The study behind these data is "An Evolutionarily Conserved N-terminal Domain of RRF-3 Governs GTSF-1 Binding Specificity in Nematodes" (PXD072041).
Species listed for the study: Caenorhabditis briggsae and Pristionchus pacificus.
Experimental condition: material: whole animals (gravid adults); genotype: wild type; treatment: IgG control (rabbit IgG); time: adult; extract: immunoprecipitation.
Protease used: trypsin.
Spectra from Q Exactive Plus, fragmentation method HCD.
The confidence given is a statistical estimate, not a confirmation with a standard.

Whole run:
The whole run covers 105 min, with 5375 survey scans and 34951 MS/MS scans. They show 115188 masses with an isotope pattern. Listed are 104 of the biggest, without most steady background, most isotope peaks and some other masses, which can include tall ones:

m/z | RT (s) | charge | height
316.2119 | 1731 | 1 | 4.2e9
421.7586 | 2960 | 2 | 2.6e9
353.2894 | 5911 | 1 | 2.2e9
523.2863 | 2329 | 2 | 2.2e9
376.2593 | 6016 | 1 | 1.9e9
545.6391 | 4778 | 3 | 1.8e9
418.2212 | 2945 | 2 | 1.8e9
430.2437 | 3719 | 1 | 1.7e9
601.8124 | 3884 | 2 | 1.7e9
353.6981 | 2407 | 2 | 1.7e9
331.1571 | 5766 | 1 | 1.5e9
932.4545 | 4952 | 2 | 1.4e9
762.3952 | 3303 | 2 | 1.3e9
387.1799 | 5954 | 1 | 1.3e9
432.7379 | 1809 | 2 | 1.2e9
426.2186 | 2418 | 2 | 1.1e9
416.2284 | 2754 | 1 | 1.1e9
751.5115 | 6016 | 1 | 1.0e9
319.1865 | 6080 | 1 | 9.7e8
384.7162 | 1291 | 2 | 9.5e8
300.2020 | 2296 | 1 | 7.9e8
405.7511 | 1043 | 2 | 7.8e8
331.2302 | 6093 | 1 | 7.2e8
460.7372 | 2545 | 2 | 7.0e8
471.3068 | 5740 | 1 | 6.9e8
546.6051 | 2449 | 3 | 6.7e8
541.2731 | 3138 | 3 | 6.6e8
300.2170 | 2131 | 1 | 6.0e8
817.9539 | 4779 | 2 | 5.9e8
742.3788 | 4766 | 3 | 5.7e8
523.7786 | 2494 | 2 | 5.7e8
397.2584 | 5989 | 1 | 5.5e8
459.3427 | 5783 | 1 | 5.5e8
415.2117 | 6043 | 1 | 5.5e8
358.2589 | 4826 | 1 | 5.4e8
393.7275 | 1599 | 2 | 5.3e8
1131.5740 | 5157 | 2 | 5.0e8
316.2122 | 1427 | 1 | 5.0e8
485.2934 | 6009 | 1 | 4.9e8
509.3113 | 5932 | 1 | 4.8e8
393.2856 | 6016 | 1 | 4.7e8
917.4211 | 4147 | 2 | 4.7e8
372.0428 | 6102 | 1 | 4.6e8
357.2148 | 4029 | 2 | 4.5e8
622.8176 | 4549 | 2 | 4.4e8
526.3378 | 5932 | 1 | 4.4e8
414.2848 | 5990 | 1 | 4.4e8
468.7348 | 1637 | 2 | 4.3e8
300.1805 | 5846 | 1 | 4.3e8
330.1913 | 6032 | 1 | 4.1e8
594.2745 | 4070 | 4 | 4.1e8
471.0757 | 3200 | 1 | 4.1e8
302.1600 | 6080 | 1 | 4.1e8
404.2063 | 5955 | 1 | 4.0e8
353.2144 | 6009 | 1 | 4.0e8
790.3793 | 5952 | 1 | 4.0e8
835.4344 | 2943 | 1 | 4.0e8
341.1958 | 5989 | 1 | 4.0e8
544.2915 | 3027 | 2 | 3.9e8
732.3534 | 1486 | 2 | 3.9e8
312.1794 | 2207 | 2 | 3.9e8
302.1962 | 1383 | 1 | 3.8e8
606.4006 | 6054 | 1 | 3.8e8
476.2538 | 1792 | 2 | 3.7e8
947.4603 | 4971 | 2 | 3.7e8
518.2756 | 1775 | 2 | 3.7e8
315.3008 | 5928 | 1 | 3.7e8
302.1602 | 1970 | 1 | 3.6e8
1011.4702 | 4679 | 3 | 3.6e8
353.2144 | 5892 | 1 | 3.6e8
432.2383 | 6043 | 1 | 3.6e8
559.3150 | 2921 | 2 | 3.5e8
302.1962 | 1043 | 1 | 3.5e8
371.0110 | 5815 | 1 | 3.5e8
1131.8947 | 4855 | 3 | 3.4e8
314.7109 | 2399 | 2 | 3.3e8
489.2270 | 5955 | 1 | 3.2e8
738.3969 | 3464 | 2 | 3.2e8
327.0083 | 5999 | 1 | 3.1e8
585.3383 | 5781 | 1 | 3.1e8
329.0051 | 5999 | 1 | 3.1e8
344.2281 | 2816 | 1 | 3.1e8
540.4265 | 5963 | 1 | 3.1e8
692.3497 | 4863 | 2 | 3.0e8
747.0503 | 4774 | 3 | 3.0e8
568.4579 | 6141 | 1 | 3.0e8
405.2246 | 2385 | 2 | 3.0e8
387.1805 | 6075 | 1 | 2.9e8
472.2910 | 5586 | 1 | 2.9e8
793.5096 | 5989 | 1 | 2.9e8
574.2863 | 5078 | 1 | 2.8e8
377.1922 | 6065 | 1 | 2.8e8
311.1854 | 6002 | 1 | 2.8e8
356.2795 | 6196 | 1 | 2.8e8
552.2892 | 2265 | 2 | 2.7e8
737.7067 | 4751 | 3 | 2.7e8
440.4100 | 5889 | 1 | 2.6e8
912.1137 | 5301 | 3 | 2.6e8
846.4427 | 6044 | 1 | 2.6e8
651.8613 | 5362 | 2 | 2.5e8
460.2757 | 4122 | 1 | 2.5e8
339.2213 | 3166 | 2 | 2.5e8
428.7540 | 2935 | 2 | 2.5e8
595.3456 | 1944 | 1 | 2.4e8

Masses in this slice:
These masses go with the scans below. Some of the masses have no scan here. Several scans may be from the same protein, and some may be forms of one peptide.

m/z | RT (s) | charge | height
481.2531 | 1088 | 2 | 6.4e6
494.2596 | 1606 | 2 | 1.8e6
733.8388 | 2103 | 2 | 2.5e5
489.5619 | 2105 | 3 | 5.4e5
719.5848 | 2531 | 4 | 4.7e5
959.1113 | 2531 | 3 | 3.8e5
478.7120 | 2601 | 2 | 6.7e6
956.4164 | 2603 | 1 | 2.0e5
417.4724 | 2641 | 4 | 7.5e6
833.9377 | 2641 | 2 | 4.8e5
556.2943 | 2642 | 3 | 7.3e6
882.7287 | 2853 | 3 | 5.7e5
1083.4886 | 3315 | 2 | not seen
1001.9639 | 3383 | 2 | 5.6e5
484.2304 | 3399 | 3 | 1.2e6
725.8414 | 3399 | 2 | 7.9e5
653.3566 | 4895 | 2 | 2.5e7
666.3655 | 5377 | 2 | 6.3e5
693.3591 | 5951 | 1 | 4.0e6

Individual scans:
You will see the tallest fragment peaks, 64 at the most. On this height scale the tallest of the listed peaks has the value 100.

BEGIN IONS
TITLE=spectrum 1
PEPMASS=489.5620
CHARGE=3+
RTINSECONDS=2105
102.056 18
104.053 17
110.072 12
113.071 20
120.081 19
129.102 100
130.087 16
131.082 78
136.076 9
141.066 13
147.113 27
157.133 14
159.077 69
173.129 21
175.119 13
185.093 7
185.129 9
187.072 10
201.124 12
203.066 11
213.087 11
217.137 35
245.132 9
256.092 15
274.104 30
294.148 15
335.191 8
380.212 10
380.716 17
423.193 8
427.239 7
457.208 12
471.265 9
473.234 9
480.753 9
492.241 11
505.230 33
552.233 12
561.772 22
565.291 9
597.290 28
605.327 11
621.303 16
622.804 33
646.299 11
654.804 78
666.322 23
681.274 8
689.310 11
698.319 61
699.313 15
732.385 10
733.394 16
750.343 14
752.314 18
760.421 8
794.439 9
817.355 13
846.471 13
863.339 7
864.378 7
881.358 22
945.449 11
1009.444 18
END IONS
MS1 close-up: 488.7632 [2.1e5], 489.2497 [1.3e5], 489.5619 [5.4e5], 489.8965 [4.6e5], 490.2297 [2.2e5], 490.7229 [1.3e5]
Top candidate: ASDAIKEAEEEM[+15.9949]K, confident
Source protein: Lam-1 (WBGene00098403, A0A2A6CB13, Pristionchus pacificus)
Identified fragments:
y1 147.113
y2 294.148
y3 423.193
y4 552.233
y5 681.274
y6 752.314
y7 881.358
y8 1009.444
y8++ 505.230
y9++ 561.772
y10++ 597.290
y11++ 654.804
y12++ 698.319
b2 159.077
b3 274.104
y1-H2O 129.102
y1-NH3 130.087
y7-CH4SO 817.355
y7-H2O 863.339
y8-CH4SO 945.449
y8-CH4SO++ 473.234
y10-CH4SO++ 565.291
y11-CH4SO++ 622.804
y12-CH4SO++ 666.322
y12-H2O++ 689.310
b2-H2O 141.066
b3-H2O 256.092
a2 131.082
int. AI-CO 157.133
int. AI 185.129
int. DA 187.072
int. SD 203.066
imm(E) 102.056
imm(M) 104.053

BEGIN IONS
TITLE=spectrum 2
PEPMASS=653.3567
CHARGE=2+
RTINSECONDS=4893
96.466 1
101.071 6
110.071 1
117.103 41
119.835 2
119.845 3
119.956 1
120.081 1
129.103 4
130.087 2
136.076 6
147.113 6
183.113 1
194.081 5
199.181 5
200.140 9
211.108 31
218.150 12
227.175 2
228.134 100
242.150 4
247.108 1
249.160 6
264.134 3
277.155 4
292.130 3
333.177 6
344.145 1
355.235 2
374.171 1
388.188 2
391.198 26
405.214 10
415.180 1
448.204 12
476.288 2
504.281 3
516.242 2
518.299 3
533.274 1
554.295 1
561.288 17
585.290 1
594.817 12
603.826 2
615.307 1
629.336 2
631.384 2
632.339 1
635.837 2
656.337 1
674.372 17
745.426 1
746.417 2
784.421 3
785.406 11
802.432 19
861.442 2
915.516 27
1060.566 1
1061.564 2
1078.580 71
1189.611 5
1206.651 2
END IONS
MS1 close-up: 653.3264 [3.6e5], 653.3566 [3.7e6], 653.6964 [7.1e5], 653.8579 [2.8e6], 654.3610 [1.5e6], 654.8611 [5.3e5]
Top candidate: VQYLQILDDAK, confident
Source protein: Lam-1 (WBGene00098403, A0A2A6CB13, Pristionchus pacificus)
Identified fragments:
y1 147.113
y2 218.150
y3 333.177
y4 448.204
y5 561.288
y6 674.372
y7 802.432
y8 915.516
y9 1078.580
y10++ 603.826
b2 228.134
b3 391.198
b4 504.281
b5 632.339
b6 745.426
y1-H2O 129.103
y1-NH3 130.087
y7-H2O 784.421
y7-NH3 785.406
y9-H2O 1060.566
y10-NH3 1189.611
y10-H2O++ 594.817
b2-NH3 211.108
b3-NH3 374.171
a2 200.140
a4 476.288
int. IL-CO 199.181
int. IL 227.175
int. LQ 242.150
int. YL-CO 249.160
int. QY-CO 264.134
int. YL 277.155
int. QY 292.130
int. LDD 344.145
int. LQI 355.235
int. QYL 405.214
int. LDDA 415.180
int. YLQI 518.299
int. QYLQ 533.274
imm(Q) 101.071
imm(Y) 136.076

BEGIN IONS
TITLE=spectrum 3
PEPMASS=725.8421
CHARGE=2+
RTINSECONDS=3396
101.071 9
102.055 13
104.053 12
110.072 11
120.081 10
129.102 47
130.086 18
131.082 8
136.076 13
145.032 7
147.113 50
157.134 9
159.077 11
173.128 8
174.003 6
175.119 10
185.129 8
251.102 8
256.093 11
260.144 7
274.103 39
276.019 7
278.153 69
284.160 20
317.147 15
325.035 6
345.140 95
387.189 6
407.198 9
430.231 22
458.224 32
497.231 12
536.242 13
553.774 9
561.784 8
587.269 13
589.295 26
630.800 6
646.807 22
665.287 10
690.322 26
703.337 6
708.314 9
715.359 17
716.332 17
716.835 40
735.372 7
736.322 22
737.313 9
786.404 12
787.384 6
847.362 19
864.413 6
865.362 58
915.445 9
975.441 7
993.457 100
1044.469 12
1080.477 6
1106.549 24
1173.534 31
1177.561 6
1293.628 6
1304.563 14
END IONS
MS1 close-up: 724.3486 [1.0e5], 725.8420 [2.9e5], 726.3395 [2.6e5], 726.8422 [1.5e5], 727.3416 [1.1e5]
Compared with scan 1, this peptide measures about 15.99 Da lighter. Shared peaks include that scan's b2, b3 and y1. Moved by the same mass: scan 1's y2 to 278.153, y3 to 407.198, y4 to 536.242, y5 to 665.287, y6 to 736.322.
Top candidate: ASDAIKEAEEEMK, confident
Source protein: Lam-1 (WBGene00098403, A0A2A6CB13, Pristionchus pacificus)
Identified fragments:
y1 147.113
y2 278.153
y3 407.198
y4 536.242
y5 665.287
y6 736.322
y7 865.362
y8 993.457
y8++ 497.231
y9 1106.549
y9++ 553.774
y10 1177.561
y10++ 589.295
y11++ 646.807
y12++ 690.322
b2 159.077
b3 274.103
b4 345.140
b5 458.224
b7 715.359
b8 786.404
b9 915.445
b10 1044.469
b11 1173.534
b11++ 587.269
b12 1304.563
y1-H2O 129.102
y1-NH3 130.086
y2-H2O 260.144
y7-H2O 847.362
y8-H2O 975.441
b3-H2O 256.093
a2 131.082
a4 317.147
a5 430.231
prec-H2O++ 716.835
int. AI-CO 157.134
int. AI 185.129
int. SDAI 387.189
imm(E) 102.055
imm(M) 104.053

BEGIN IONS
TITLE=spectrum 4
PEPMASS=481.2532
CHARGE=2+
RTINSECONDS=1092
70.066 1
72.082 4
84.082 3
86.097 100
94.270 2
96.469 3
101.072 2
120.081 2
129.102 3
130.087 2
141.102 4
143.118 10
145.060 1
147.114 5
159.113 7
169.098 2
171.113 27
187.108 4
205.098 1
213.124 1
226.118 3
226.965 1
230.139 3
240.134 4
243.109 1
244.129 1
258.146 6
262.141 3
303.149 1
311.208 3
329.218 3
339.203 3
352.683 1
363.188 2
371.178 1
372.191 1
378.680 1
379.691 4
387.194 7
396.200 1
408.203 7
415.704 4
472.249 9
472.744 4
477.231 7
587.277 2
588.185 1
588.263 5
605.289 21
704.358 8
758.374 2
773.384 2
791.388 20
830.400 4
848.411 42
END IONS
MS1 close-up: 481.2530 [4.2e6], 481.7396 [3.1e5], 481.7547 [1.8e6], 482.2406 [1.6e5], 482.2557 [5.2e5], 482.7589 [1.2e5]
Top candidate: LGSVQNTDK, confident
Source protein: Lam-1 (WBGene00098403, A0A2A6CB13, Pristionchus pacificus)
Identified fragments:
y1 147.114
y2 262.141
y3 363.188
y4 477.231
y5 605.289
y5++ 303.149
y6 704.358
y6++ 352.683
y7 791.388
y7++ 396.200
y8 848.411
b2 171.113
b3 258.146
y1-H2O 129.102
y1-NH3 130.087
y2-H2O 244.129
y5-H2O 587.277
y5-NH3 588.263
y7-H2O 773.384
y7-H2O++ 387.194
y8-H2O 830.400
y8-H2O++ 415.704
b3-H2O 240.134
b4-H2O 339.203
a2 143.118
prec-H2O++ 472.249
int. GS 145.060
int. SV-CO 159.113
int. SV-H2O 169.098
int. SV 187.108
int. QN 243.109
int. GSVQ 372.191
imm(V) 72.082
imm(K-NH3) 84.082
imm(L/I) 86.097
imm(Q) 101.072

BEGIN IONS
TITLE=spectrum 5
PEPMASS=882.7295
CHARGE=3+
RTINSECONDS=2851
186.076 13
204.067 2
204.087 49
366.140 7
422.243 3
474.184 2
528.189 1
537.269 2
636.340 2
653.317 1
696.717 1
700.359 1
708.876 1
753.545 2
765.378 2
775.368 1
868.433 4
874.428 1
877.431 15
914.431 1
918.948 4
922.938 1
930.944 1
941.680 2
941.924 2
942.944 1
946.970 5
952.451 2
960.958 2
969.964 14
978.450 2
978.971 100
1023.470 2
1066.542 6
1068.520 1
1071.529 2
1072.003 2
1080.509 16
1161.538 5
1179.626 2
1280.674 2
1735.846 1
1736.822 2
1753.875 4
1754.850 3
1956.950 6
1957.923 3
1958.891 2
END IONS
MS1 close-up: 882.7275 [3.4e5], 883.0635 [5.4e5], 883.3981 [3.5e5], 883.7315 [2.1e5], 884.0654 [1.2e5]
Top candidate: ETN[+892.3172]ETLSTLEVDM[+15.9949]KK, probable
Source protein: Lam-1 (WBGene00098403, A0A2A6CB13, Pristionchus pacificus)
Identified fragments:
y3 422.243
y4 537.269
y5 636.340
y6 765.378
y9 1066.542
y10 1179.626
y11 1280.674
b4 474.184
HexNAc-H2O oxonium 186.076
HexNAc oxonium 204.087
HexHexNAc oxonium 366.140
Hex2HexNAc oxonium 528.189
Y0++ 877.431
Y1++ 978.971
Y2++ 1080.509
Y3++ 1161.538

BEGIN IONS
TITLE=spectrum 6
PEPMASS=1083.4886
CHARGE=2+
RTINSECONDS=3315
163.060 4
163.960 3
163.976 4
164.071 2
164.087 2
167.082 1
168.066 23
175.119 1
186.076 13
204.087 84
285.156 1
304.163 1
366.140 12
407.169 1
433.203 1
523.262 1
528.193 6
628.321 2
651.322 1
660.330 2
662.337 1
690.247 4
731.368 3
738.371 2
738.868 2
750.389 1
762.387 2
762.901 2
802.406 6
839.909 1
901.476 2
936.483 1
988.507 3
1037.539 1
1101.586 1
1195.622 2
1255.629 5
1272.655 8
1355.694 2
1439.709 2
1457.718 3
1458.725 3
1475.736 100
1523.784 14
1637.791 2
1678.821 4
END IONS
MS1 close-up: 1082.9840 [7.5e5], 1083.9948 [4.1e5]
Top candidate: GN[+892.3172]LSVAANLEER isolated at M+1, probable
Source protein: Lam-1 (WBGene00098403, A0A2A6CB13, Pristionchus pacificus)
Identified fragments:
y1 175.119
y2 304.163
y3 433.203
y5 660.330
y6 731.368
y7 802.406
y8 901.476
y9 988.507
y10 1101.586
b3 285.156
HexNAc-2H2O oxonium 168.066
HexNAc-H2O oxonium 186.076
HexNAc oxonium 204.087
HexHexNAc oxonium 366.140
Hex2HexNAc oxonium 528.193
Y1++ 738.371
Y2++ 839.909
Y0 1272.655
Y1 1475.736
Y2 1678.821
Y1++ M+1 738.868

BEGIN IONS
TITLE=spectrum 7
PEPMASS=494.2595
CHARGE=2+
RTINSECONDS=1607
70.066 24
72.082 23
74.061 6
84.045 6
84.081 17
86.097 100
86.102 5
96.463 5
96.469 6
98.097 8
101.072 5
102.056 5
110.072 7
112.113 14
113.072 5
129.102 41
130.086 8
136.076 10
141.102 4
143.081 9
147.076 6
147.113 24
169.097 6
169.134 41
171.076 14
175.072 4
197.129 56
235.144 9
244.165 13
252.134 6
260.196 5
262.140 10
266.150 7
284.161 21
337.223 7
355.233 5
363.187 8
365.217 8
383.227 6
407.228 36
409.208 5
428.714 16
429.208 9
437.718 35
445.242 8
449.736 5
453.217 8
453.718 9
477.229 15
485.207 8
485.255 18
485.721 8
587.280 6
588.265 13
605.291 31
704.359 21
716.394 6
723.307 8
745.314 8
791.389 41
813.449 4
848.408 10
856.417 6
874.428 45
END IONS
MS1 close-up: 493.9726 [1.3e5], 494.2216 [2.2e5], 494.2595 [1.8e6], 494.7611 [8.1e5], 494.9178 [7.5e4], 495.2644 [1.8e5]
Top candidate: unassigned

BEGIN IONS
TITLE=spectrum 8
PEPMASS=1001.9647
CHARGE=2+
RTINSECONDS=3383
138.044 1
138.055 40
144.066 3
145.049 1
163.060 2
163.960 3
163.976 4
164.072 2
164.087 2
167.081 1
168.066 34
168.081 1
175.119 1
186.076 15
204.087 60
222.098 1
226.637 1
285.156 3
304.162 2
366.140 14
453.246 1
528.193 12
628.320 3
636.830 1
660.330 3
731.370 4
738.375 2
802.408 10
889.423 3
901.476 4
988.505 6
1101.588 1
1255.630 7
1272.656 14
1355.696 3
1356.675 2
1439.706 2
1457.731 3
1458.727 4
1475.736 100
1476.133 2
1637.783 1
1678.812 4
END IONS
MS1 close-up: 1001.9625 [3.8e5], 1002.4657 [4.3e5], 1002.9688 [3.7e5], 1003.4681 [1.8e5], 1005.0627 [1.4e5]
Top candidate: GN[+730.2644]LSVAANLEER, probable
Source protein: Lam-1 (WBGene00098403, A0A2A6CB13, Pristionchus pacificus)
Identified fragments:
y1 175.119
y2 304.162
y5 660.330
y6 731.370
y7 802.408
y8 901.476
y9 988.505
y10 1101.588
b3 285.156
b5-H2O 453.246
HexNAc fragment oxonium 138.055
HexNAc fragment oxonium 144.066
HexNAc-2H2O oxonium 168.066
HexNAc-H2O oxonium 186.076
HexNAc oxonium 204.087
HexHexNAc oxonium 366.140
Hex2HexNAc oxonium 528.193
Y0++ 636.830
Y1++ 738.375
Y0 1272.656
Y1 1475.736
Y2 1678.812

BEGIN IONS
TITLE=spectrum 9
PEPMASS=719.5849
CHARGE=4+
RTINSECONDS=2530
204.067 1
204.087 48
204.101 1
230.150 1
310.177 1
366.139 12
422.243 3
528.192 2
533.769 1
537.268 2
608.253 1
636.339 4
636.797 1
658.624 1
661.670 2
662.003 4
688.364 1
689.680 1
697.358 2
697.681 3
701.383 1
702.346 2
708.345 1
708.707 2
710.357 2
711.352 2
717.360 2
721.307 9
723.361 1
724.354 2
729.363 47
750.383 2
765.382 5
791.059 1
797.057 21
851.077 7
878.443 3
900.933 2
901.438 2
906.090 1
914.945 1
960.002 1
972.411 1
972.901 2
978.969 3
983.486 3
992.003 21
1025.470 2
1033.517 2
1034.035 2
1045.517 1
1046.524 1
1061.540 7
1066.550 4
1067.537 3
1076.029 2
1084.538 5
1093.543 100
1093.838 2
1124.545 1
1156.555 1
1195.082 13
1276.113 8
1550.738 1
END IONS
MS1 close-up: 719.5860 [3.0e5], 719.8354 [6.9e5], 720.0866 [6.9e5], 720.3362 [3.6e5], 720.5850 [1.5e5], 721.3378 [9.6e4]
Top candidate: TKETN[+892.3172]ETLSTLEVDM[+15.9949]KK, probable
Source protein: Lam-1 (WBGene00098403, A0A2A6CB13, Pristionchus pacificus)
Identified fragments:
y3 422.243
y4 537.268
y5 636.339
y6 765.382
y9 1066.550
b2 230.150
y6-CH4SO 701.383
HexNAc oxonium 204.087
HexHexNAc oxonium 366.139
Hex2HexNAc oxonium 528.192
Y0+++ 661.670
Y1+++ 729.363
Y2+++ 797.057
Y3+++ 851.077
Y0++ 992.003
Y1++ 1093.543
Y2++ 1195.082
Y3++ 1276.113
Y0+++ M+1 662.003

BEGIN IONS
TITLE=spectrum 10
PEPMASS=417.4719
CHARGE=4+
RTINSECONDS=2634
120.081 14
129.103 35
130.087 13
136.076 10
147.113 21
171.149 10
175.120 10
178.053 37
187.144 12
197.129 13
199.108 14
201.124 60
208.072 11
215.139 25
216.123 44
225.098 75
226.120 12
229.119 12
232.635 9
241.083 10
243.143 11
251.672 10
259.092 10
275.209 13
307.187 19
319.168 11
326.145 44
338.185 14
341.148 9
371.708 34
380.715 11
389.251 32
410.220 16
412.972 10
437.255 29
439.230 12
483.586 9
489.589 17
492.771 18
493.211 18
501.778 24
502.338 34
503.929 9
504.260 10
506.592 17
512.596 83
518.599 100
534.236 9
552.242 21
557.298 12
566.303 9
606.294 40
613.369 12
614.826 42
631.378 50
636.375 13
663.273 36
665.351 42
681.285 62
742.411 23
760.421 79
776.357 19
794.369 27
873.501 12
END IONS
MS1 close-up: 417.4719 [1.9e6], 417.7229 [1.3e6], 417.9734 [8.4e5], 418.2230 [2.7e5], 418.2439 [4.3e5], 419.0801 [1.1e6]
Top candidate: ISHTPEEIEELNKK, confident
Source protein: Lam-1 (WBGene00098403, A0A2A6CB13, Pristionchus pacificus)
Identified fragments:
y1 147.113
y2 275.209
y3 389.251
y4 502.338
y4++ 251.672
y5 631.378
y6 760.421
y6++ 380.715
y7 873.501
y7++ 437.255
y8++ 501.778
y9++ 566.303
y10++ 614.826
y10+++ 410.220
y11++ 665.351
y12+++ 489.589
y13+++ 518.599
b2 201.124
b3 338.185
b4 439.230
b7 794.369
y1-H2O 129.103
y1-NH3 130.087
y5-H2O 613.369
y5-H2O++ 307.187
y6-H2O 742.411
y6-H2O++ 371.708
y8-H2O++ 492.771
y9-H2O++ 557.298
b7-H2O 776.357
prec-H2O++++ 412.972
int. TP 199.108
int. SH 225.098
int. EE-H2O 241.083
int. NK 243.143
int. EE 259.092
int. SHT 326.145

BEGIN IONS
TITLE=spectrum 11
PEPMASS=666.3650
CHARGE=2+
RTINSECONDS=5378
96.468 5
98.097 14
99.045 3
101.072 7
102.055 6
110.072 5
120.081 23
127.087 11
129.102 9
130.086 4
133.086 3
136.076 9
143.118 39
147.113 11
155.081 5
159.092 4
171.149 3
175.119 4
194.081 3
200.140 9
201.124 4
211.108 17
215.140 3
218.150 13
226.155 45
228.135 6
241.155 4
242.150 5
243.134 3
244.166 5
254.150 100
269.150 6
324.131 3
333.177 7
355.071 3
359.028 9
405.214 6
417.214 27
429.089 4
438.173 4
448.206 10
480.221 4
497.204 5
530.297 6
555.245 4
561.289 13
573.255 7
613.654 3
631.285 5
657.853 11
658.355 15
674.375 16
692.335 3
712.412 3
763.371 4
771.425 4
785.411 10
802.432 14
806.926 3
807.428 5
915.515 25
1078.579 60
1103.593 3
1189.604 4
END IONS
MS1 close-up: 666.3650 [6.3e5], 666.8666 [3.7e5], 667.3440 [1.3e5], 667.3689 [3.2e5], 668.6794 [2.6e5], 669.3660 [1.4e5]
Against scan 2, this peptide measures about 26.02 Da heavier. Recurring here: scan 2's y2, y3, y4, y5, y6, y7, y8 and y9. Moved by the same mass: scan 2's b2 to 254.150, b3 to 417.214, b4 to 530.297, b5 to 658.355.
Top candidate: [+26.0157]-VQYLQILDDAK, probable
Source protein: Lam-1 (WBGene00098403, A0A2A6CB13, Pristionchus pacificus)
Identified fragments:
y1 147.113
y2 218.150
y3 333.177
y4 448.206
y5 561.289
y6 674.375
y7 802.432
y8 915.515
y9 1078.579
b2 254.150
b3 417.214
b4 530.297
b5 658.355
y1-H2O 129.102
y1-NH3 130.086
y2-H2O 200.140
y2-NH3 201.124
y7-NH3 785.411
y10-NH3 1189.604
a1 98.097
a2 226.155
prec-NH3++ 657.853
int. LQ 242.150
int. QYL 405.214
imm(Q) 101.072
imm(Y) 136.076

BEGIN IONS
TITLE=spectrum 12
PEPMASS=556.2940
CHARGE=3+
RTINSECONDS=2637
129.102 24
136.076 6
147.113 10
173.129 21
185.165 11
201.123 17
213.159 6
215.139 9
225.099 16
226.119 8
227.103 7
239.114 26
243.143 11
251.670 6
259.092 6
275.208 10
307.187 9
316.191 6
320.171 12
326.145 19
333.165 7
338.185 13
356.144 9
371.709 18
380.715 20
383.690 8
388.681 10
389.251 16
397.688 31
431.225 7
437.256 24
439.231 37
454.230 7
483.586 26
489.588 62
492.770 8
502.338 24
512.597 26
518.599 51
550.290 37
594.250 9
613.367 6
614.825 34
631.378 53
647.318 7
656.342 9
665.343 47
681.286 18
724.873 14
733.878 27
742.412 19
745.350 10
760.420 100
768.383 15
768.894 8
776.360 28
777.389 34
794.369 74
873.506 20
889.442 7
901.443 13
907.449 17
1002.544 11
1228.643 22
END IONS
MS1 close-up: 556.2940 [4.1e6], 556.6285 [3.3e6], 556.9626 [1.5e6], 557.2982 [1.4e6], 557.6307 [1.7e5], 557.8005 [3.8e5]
Same neutral mass as scan 10, in a different charge state and at about the same time. Recurring here: that scan's y6, y6++, y7, y7++, y10++, y11++, y12+++ and y13+++.
Top candidate: ISHTPEEIEELNKK, confident
Source protein: Lam-1 (WBGene00098403, A0A2A6CB13, Pristionchus pacificus)
Identified fragments:
y1 147.113
y2 275.208
y3 389.251
y4 502.338
y4++ 251.670
y5 631.378
y5++ 316.191
y6 760.420
y6++ 380.715
y7 873.506
y7++ 437.256
y8 1002.544
y10 1228.643
y10++ 614.825
y11++ 665.343
y12++ 733.878
y12+++ 489.588
y13++ 777.389
y13+++ 518.599
b2 201.123
b3 338.185
b4 439.231
b6++ 333.165
b7 794.369
b7++ 397.688
b8 907.449
b8++ 454.230
y1-H2O 129.102
y5-H2O 613.367
y5-H2O++ 307.187
y6-H2O 742.412
y6-H2O++ 371.709
y8-H2O++ 492.770
y11-H2O++ 656.342
y12-H2O++ 724.873
y13-H2O++ 768.383
b3-H2O 320.171
b6-H2O 647.318
b7-H2O 776.360
b7-H2O++ 388.681
b8-H2O 889.442
a2 173.129
prec-H2O+++ 550.290
int. SH 225.099
int. PE 227.103
int. HT 239.114
int. NK 243.143
int. EE 259.092
int. SHT 326.145
int. PEE 356.144

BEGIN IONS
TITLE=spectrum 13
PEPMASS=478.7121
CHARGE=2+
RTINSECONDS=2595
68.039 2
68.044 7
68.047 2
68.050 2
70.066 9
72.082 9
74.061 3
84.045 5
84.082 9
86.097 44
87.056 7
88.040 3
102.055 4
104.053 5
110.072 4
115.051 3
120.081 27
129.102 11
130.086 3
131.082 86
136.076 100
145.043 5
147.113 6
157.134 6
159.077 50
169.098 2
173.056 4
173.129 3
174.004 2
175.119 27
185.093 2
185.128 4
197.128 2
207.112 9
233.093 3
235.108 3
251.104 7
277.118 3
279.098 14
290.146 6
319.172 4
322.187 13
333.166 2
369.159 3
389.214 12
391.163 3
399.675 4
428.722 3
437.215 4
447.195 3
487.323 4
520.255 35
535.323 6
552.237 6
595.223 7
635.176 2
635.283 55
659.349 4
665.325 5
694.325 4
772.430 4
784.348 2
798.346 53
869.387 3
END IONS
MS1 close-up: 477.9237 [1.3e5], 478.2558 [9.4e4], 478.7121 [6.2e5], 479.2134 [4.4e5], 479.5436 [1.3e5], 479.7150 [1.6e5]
Top candidate: SAYDMVDR, confident
Source protein: Lam-1 (WBGene00098403, A0A2A6CB13, Pristionchus pacificus)
Identified fragments:
y1 175.119
y2 290.146
y3 389.214
y4 520.255
y5 635.283
y6 798.346
y6++ 399.675
y7 869.387
b2 159.077
y6-NH3++ 391.163
a2 131.082
int. AY-CO 207.112
int. AY 235.108
int. YD-CO 251.104
int. YD 279.098
imm(V) 72.082
imm(D) 88.040
imm(M) 104.053
imm(Y) 136.076

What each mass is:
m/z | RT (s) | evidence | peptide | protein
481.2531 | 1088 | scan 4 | LGSVQNTDK | Lam-1 (A0A2A6CB13)
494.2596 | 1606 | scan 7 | unknown | -
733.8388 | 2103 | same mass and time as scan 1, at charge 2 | ASDAIKEAEEEM[+15.9949]K | Lam-1 (A0A2A6CB13)
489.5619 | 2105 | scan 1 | ASDAIKEAEEEM[+15.9949]K | Lam-1 (A0A2A6CB13)
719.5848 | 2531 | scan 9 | TKETN[+892.3172]ETLSTLEVDM[+15.9949]KK | Lam-1 (A0A2A6CB13)
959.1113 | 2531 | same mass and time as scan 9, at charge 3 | TKETN[+892.3172]ETLSTLEVDM[+15.9949]KK | Lam-1 (A0A2A6CB13)
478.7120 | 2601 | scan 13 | SAYDMVDR | Lam-1 (A0A2A6CB13)
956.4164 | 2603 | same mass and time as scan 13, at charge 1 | SAYDMVDR | Lam-1 (A0A2A6CB13)
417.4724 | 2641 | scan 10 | ISHTPEEIEELNKK | Lam-1 (A0A2A6CB13)
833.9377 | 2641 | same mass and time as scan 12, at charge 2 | ISHTPEEIEELNKK | Lam-1 (A0A2A6CB13)
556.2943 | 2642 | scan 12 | ISHTPEEIEELNKK | Lam-1 (A0A2A6CB13)
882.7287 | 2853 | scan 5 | ETN[+892.3172]ETLSTLEVDM[+15.9949]KK | Lam-1 (A0A2A6CB13)
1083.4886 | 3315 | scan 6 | GN[+892.3172]LSVAANLEER isolated at M+1 | Lam-1 (A0A2A6CB13)
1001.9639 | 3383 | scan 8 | GN[+730.2644]LSVAANLEER | Lam-1 (A0A2A6CB13)
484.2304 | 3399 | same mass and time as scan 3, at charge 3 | ASDAIKEAEEEMK | Lam-1 (A0A2A6CB13)
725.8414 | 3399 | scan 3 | ASDAIKEAEEEMK | Lam-1 (A0A2A6CB13)
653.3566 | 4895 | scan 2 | VQYLQILDDAK | Lam-1 (A0A2A6CB13)
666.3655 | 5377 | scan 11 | [+26.0157]-VQYLQILDDAK | Lam-1 (A0A2A6CB13)
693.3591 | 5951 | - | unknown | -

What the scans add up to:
- Scans 1, 2, 3, 4, 5, 6, 8, 9, 10, 11, 12 and 13: 8 peptides of Lam-1 (WBGene00098403, A0A2A6CB13, Pristionchus pacificus). These scans cover residues 1471-1484, 1489-1497, 1504-1515, 1547-1559, 1579-1595 and 1598-1616 of its 2054 residues.